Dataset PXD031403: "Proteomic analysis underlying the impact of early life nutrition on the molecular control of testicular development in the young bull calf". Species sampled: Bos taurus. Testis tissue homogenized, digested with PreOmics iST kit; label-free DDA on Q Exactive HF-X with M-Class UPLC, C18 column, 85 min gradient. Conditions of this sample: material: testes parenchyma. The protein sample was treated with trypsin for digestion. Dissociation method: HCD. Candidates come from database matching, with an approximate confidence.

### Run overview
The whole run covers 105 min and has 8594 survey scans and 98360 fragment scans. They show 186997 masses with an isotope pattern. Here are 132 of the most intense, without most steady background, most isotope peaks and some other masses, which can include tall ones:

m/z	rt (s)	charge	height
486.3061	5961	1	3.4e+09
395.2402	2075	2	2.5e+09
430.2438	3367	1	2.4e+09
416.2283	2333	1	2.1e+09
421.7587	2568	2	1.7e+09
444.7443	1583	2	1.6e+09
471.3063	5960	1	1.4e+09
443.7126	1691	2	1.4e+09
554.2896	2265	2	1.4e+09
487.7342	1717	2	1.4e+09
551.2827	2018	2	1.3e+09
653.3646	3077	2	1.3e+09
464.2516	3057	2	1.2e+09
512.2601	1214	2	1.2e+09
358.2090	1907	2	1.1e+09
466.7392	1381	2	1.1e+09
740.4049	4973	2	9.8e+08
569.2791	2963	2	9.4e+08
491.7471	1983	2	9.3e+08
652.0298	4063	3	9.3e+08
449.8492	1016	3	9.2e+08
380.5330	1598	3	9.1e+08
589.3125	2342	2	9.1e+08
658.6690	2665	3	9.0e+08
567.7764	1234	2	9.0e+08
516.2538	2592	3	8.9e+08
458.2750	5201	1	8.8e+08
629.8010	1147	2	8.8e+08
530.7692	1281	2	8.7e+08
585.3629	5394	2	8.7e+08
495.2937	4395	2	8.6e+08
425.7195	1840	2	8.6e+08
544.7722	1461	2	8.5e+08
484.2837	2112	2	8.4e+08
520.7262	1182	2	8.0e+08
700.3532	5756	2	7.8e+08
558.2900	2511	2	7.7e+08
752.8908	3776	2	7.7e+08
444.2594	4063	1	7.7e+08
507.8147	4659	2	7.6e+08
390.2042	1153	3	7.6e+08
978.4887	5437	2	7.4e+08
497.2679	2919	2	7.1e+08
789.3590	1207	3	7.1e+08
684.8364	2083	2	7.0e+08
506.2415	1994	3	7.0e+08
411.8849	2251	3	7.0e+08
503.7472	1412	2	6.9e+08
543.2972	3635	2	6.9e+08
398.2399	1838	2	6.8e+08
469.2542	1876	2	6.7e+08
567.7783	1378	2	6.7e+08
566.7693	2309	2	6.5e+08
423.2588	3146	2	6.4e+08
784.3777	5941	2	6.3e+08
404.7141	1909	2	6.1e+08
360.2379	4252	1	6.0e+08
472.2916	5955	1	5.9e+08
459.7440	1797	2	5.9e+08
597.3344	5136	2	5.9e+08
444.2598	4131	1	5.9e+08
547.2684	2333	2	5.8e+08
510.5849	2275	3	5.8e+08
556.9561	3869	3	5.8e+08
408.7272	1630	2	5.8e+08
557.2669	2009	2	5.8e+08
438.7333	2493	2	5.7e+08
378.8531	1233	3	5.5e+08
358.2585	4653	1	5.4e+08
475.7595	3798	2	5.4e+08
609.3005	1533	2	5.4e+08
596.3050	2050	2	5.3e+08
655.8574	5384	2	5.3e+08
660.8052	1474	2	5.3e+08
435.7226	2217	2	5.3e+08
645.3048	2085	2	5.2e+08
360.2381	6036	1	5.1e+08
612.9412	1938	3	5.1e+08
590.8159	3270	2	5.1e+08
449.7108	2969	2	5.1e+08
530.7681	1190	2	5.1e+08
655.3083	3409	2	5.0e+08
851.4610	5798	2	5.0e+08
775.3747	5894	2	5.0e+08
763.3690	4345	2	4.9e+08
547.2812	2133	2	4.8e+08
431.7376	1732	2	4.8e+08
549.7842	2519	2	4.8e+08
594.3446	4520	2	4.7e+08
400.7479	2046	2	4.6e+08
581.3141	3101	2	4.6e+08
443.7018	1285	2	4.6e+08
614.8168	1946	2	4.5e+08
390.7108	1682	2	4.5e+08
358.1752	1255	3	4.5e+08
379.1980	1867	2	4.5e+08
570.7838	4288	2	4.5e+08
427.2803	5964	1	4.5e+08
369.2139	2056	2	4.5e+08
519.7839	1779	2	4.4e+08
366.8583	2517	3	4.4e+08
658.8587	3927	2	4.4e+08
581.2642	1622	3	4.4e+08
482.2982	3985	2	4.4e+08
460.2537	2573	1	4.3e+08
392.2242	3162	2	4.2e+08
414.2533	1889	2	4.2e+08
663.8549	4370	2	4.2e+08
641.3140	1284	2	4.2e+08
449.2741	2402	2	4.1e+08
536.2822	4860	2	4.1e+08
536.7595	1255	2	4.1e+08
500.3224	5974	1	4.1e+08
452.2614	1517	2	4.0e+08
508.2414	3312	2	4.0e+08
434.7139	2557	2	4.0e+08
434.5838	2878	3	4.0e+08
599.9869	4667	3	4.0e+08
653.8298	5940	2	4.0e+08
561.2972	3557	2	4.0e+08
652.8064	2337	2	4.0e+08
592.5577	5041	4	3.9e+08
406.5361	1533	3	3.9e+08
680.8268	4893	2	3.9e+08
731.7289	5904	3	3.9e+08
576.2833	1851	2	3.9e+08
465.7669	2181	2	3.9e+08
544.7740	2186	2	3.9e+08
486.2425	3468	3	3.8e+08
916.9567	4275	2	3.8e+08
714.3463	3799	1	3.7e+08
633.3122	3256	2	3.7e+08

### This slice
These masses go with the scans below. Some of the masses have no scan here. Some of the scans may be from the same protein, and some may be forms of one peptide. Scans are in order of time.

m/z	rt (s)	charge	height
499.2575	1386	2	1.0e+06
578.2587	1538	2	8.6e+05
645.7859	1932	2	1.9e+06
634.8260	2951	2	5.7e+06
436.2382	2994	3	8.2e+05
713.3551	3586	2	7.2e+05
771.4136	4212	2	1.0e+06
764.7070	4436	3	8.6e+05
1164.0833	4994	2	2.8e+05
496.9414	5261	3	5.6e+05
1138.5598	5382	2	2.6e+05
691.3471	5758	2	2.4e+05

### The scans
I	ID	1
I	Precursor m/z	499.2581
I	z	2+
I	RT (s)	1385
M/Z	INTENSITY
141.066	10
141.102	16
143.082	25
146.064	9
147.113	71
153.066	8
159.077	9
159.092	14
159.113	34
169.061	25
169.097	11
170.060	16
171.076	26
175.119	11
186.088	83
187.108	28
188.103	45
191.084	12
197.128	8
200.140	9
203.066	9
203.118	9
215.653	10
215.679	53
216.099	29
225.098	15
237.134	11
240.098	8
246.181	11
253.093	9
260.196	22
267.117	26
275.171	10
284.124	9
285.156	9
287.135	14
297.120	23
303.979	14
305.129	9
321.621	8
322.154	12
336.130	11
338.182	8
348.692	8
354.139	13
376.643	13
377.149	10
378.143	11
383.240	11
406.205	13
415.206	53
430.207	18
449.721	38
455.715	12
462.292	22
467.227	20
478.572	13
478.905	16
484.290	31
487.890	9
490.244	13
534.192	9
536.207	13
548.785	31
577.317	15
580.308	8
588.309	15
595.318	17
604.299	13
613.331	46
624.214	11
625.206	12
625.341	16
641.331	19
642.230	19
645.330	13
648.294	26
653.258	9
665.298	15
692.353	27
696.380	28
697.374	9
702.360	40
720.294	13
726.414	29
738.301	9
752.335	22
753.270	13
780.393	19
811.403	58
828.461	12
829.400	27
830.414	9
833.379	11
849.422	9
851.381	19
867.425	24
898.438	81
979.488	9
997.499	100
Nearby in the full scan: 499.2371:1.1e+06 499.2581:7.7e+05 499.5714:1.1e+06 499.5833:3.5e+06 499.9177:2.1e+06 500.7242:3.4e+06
Labelled peaks:
- y1 +K, 147.11
- y2 +V, 246.18
- y3 +H, 383.24
- y5 +NQ, 625.34
- y6 +A, 696.38
- y6 2+, 348.69
- y7 +D, 811.40
- y7 2+, 406.21
- y8 +S, 898.44
- y8 2+, 449.72
- b2 +VS, 187.11
- b7, 752.34
- b2-H2O, 169.10
- b3-H2O, 284.12
- b8-H2O, 833.38
- a2, 159.11
- parent, 997.50
First choice: VSDANQHVK
P(correct): 99%
Could also be: -

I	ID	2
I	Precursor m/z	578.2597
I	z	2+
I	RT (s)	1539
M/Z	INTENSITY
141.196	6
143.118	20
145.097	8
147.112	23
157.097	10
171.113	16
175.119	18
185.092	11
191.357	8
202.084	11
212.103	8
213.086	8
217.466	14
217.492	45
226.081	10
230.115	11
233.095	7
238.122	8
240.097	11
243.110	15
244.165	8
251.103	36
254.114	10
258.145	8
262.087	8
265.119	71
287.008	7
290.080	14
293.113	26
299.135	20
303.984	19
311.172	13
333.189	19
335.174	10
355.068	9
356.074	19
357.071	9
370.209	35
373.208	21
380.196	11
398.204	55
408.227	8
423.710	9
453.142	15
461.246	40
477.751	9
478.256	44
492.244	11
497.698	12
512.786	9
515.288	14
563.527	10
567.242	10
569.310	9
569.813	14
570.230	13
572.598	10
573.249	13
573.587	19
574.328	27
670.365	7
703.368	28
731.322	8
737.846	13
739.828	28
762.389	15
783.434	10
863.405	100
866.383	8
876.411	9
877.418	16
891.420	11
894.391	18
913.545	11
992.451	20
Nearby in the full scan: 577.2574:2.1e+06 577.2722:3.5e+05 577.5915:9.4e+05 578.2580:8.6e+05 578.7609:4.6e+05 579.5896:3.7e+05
Labelled peaks:
- y1 +R, 175.12
- y3 +AS, 333.19
- y4 +Q, 461.25
- y5 +I, 574.33
- y6 +E, 703.37
- y7 +C[Carbamidomethyl], 863.41
- y8 +E, 992.45
- b2 +YE, 293.11
- b3 +C[Carbamidomethyl], 453.14
- a2, 265.12
First choice: YEC[Carbamidomethyl]EIQASR
P(correct): 99%
Could also be: -

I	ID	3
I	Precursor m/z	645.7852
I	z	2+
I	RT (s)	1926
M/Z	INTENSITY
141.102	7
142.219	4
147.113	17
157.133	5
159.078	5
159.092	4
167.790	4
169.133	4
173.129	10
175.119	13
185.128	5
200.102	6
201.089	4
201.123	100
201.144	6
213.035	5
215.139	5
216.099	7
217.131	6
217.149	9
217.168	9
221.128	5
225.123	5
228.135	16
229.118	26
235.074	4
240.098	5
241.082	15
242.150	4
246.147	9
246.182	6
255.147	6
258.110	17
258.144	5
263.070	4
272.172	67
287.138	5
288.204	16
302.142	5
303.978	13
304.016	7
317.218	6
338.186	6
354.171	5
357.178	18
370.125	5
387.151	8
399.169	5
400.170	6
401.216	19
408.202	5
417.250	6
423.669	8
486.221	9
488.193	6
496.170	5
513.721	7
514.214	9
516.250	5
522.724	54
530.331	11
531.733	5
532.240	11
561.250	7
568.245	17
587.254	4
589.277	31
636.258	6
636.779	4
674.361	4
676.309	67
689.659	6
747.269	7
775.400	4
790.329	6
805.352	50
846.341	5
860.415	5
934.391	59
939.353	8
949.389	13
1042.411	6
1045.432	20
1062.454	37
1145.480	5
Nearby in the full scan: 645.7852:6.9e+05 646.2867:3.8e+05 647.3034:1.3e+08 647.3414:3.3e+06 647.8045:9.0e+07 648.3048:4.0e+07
Labelled peaks:
- y1 +R, 175.12
- y2 +P, 272.17
- y3 +E, 401.22
- y5 +GM, 589.28
- y6 +S, 676.31
- y7 +E, 805.35
- y8 +E, 934.39
- y9 +Q, 1062.45
- y9 2+, 531.73
- b2 +DI, 229.12
- b3 +Q, 357.18
- b4 +E, 486.22
- y2-NH3, 255.15
- y9-NH3, 1045.43
- y9-H2O 2+, 522.72
- a2, 201.12
- parent-H2O 2+, 636.78
- internal QE-H2O, 240.10
- internal IQ, 242.15
- internal QE, 258.11
- internal QEE, 387.15
First choice: DIQEESGMEPR
P(correct): 99%
Could also be: -

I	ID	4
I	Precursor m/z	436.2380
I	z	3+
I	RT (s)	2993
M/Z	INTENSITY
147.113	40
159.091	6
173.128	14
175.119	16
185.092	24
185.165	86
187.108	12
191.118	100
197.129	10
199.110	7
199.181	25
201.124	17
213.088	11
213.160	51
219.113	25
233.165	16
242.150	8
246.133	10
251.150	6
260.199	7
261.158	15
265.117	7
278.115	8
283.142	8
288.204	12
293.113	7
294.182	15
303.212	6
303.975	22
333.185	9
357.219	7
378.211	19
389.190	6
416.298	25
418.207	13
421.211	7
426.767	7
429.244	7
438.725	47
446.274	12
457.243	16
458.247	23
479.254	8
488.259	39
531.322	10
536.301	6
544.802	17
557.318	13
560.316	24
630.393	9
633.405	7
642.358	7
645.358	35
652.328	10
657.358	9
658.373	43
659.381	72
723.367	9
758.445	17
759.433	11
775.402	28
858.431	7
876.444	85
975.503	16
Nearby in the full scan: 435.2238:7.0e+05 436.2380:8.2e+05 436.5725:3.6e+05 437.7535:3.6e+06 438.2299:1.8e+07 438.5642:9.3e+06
Labelled peaks:
- y1 +K, 147.11
- y2 +R, 303.21
- y3 +I, 416.30
- y4 +D, 531.32
- y6 +DE, 775.40
- y7 +T, 876.44
- y7 2+, 438.73
- y8 +V, 975.50
- y8 2+, 488.26
- y9 2+ +I, 544.80
- b2 +AF, 219.11
- y5-H2O, 642.36
- y7-H2O, 858.43
- y8-H2O 2+, 479.25
- a2, 191.12
First choice: AFIVTDEDIRK
P(correct): 99%
Could also be: -
Further peaks fit a co-eluting peptide: IVVNLTGR [z=2] - y1 175.12, b2 213.16, y3 333.19, y4 446.27, y5 560.32, y6 659.38

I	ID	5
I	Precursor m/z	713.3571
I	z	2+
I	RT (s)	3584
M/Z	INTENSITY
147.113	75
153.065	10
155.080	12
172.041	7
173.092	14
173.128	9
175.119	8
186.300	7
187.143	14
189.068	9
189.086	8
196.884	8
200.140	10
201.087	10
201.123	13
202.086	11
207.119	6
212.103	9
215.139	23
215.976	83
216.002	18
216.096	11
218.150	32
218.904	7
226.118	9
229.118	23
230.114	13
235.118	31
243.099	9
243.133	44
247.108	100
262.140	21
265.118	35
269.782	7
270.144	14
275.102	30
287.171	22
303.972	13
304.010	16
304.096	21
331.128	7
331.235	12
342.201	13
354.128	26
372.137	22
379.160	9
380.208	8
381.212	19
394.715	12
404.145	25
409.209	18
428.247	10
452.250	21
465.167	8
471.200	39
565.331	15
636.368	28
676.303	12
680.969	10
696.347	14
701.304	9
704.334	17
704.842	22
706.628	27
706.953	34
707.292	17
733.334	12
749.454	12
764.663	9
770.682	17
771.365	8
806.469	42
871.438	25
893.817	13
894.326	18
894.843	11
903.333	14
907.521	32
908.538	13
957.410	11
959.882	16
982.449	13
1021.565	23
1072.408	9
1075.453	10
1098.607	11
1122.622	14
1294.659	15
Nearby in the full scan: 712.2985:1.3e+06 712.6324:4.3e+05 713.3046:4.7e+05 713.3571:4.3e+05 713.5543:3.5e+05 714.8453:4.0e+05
Labelled peaks:
- y1 +K, 147.11
- y2 +A, 218.15
- y3 +Y, 381.21
- y4 +A, 452.25
- y5 +L, 565.33
- y6 +A, 636.37
- y7 +L, 749.45
- y8 +G, 806.47
- y9 +T, 907.52
- y10 +N, 1021.57
- y11 +T, 1122.62
- y13 +GD, 1294.66
- b2 +MG, 189.07
- b3 +D, 304.10
- y2-H2O, 200.14
- y2-NH3, 201.12
- parent-NH3 2+, 704.84
First choice: MGDTNTGLALAYAK
P(correct): 99%
Could also be: -

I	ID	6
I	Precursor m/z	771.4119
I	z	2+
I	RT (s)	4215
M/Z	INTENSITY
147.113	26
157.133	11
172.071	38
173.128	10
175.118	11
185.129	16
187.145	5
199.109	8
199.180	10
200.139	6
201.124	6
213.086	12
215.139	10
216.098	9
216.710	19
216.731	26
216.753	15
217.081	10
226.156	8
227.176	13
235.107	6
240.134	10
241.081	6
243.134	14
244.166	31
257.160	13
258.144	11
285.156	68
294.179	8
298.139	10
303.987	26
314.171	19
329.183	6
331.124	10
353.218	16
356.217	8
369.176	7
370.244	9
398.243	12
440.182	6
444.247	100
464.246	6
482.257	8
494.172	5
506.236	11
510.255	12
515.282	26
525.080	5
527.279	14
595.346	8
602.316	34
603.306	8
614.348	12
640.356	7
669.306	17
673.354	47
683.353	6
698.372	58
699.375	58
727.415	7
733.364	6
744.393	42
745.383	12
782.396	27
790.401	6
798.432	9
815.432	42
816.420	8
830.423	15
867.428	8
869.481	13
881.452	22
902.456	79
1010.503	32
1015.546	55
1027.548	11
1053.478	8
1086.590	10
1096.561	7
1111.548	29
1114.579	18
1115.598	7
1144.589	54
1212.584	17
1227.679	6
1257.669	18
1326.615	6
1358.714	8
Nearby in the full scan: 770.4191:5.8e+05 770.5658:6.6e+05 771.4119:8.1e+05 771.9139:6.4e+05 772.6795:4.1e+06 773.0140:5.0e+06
Labelled peaks:
- y1 +K, 147.11
- y4 +PAE, 444.25
- y5 +A, 515.28
- y6 +S, 602.32
- y7 +A, 673.35
- y8 +A, 744.39
- y9 +A, 815.43
- y10 +S, 902.46
- y11 +L, 1015.55
- y12 +E, 1144.59
- y13 +L, 1257.67
- b2 +GN, 172.07
- b3 +L, 285.16
- b4 +L, 398.24
- b5 +E, 527.28
- b6 +L, 640.36
- b8 +SA, 798.43
- b9 +A, 869.48
- b11 +AS, 1027.55
- y2-H2O, 258.14
- y3-H2O, 329.18
- b5-NH3, 510.26
- b11-NH3, 1010.50
- a3, 257.16
- a4, 370.24
- internal LS-CO, 173.13
- internal LL-CO, 199.18
- internal LS, 201.12
- internal LE-CO, 215.14
- internal LL, 227.18
- internal APA, 240.13
- internal LE, 243.13
- internal PAE, 298.14
- internal LLE, 356.22
- internal APAE, 369.18
First choice: GNLLELSAAASAPAEK
P(correct): 99%
Could also be: -
Further peaks fit a co-eluting peptide: TDNTTEVIYEAMR [z=2] - y1 175.12, b2 217.08, b3 331.12, y5 669.31, y7 881.45, y9 1111.55

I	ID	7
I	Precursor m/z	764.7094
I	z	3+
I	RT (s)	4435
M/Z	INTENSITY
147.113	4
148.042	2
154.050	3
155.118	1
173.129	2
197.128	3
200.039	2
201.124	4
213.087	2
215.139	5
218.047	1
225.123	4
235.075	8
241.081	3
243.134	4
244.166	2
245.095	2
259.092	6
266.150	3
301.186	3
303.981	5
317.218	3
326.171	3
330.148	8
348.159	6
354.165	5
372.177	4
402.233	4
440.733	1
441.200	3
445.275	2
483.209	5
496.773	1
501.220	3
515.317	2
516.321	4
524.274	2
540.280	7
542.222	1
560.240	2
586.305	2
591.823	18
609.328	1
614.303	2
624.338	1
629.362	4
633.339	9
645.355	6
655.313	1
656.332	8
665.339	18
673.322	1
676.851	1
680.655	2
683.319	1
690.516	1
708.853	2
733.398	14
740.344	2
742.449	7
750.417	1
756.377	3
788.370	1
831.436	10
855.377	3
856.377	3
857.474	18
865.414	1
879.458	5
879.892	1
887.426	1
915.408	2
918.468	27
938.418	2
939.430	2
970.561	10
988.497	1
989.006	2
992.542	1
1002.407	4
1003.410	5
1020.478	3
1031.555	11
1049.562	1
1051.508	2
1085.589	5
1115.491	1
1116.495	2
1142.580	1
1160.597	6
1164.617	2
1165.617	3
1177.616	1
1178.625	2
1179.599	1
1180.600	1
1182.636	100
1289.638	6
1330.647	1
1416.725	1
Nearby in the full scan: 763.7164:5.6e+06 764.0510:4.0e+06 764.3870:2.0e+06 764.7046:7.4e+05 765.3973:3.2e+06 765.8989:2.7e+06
Labelled peaks:
- y1 +K, 147.11
- y4 +TFE, 524.27
- y6 +SE, 740.34
- y7 +D, 855.38
- y8 +M[Oxidation], 1002.41
- y9 +I, 1115.49
- b5, 540.28
- b7 +PL, 750.42
- b8 +E, 879.46
- b9 +L, 992.54
- b9 2+, 496.77
- b10 +G, 1049.56
- b11 +Q, 1177.62
- b10-H2O, 1031.56
- b11-NH3, 1160.60
- y7 M+1, 856.38
- y8 M+1, 1003.41
First choice: TTTHVPLELGQIM[Oxidation]DSETFEK
P(correct): 90%
Could also be: -

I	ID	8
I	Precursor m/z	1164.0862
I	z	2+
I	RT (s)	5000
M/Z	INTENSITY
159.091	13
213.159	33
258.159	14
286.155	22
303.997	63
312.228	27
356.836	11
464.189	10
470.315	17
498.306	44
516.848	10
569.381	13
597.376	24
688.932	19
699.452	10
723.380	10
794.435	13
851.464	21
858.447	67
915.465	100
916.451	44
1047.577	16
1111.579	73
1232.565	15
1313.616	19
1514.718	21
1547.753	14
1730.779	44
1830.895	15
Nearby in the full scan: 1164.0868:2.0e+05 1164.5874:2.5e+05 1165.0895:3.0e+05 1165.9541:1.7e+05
Labelled peaks:
- y7, 858.45
- y8 +G, 915.47
- y10 +PV, 1111.58
- y15, 1514.72
- y17 +TD, 1730.78
- b2 +VL, 213.16
- b3 +V, 312.23
- b4 +W, 498.31
- b5 +V, 597.38
- b13, 1313.62
- y7-CH4SO, 794.44
- y8-CH4SO, 851.46
- y10-CH4SO, 1047.58
- a4, 470.32
- a5, 569.38
- internal VW-CO, 258.16
- internal VW, 286.16
- immonium W, 159.09
First choice: VLVWVTDGGSSDPVGPPM[Oxidation]QELK
P(correct): 90%
Could also be: -

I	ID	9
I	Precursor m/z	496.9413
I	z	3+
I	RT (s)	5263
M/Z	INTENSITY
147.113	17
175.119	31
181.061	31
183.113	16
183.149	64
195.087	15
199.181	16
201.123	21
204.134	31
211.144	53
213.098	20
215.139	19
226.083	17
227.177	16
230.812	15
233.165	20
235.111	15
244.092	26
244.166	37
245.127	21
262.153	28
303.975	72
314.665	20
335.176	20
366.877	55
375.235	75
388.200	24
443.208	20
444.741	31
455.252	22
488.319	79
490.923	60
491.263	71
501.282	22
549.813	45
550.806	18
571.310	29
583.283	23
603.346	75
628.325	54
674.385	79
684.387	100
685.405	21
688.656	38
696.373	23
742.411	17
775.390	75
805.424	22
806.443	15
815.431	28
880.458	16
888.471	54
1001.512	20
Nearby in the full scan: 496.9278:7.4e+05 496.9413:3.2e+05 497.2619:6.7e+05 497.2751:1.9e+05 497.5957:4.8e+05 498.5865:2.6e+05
Labelled peaks:
- y1 +R, 175.12
- y2 +S, 262.15
- y3 +L, 375.24
- y4 +I, 488.32
- y5 +D, 603.35
- y6 +A, 674.39
- y7 +M, 805.42
- b5, 571.31
- b6 +L, 684.39
- b7 +M, 815.43
- y2-NH3, 245.13
- parent-NH3 3+, 491.26
First choice: KLEEALMADILSR
P(correct): 99%
Could also be: -
Further peaks fit a co-eluting peptide: QDFPIIFHGVMGK [z=3] - y1 147.11, y2 204.13, b2 244.09, y3 335.18, y6 628.33, y7 775.39, y8 888.47

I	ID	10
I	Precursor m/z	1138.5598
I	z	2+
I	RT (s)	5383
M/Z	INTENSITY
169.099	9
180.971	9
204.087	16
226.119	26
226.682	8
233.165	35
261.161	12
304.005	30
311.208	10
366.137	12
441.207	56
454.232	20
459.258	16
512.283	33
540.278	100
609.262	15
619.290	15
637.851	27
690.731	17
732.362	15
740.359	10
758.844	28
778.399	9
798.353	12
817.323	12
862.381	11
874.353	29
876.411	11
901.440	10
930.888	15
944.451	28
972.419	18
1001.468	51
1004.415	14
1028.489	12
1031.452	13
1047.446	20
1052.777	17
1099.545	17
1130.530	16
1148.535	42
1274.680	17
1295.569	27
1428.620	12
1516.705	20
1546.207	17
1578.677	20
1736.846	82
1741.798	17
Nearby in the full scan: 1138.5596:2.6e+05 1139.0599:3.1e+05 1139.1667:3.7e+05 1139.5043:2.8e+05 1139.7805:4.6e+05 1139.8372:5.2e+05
Labelled peaks:
- y6, 740.36
- y15, 1736.85
- b4, 441.21
- b5 +V, 540.28
- y18-H2O 2+, 1028.49
- a5, 512.28
First choice: TTTHVPLELGQIMDSETFEK
P(correct): 60%
Could also be: -
Further peaks fit a co-eluting peptide: LFPAGLDQTDM[Oxidation]HGDSEYNIM[Oxidation]FGPDIC[Carbamidomethyl]GPGTK [z=3] - b2 261.16, y5 459.26, y6 619.29, y9 944.45, y10 1001.47, y11 1148.54, y12 1295.57

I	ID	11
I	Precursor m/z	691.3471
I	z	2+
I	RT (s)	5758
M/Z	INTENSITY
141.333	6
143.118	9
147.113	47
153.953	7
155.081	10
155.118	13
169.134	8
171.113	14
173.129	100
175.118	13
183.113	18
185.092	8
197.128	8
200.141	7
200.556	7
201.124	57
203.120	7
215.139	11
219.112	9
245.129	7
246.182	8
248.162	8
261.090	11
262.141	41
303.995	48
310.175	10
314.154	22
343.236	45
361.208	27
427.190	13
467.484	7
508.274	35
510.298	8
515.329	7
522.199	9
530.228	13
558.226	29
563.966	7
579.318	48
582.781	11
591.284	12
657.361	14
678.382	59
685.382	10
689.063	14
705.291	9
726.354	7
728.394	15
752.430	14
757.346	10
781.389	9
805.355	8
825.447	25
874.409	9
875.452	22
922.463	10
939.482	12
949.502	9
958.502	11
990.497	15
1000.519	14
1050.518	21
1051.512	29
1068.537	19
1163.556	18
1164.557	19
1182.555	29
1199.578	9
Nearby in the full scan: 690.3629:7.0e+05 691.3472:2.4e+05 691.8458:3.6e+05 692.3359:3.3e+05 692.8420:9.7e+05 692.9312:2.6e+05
Labelled peaks: none made
First choice: none found

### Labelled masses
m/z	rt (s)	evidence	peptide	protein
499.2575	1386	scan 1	VSDANQHVK	PPP2R1A
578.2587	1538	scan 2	YEC[Carbamidomethyl]EIQASR	BRMS1L
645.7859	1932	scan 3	DIQEESGMEPR	ZMPSTE24
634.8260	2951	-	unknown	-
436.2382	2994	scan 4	AFIVTDEDIRK	MBD2
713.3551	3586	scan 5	MGDTNTGLALAYAK	VWA1
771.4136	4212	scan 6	GNLLELSAAASAPAEK	VWA1
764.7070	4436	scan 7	TTTHVPLELGQIM[Oxidation]DSETFEK	ZMPSTE24
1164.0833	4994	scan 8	VLVWVTDGGSSDPVGPPM[Oxidation]QELK	VWA1
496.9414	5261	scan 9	KLEEALMADILSR	MBD2
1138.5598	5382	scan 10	TTTHVPLELGQIMDSETFEK (uncertain)	ZMPSTE24, if the peptide is right
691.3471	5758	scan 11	unknown	-

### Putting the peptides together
- Scans 3 and 7: 2 peptides of CAAX prenyl protease (ZMPSTE24, E1BMF2). These scans cover residues 45-64 and 291-301 of its 473 residues. Scan 10 may belong here too.
- Scans 4 and 9: 2 peptides of Methyl-CpG binding domain protein 2 (MBD2, G5E683). These scans cover residues 367-377 and 388-400 of its 417 residues.
- Scans 5, 6 and 8: 3 peptides of von Willebrand factor A domain-containing protein 1 (VWA1, A6QLN9). These scans cover residues 106-119, 136-157 and 171-186 of its 413 residues.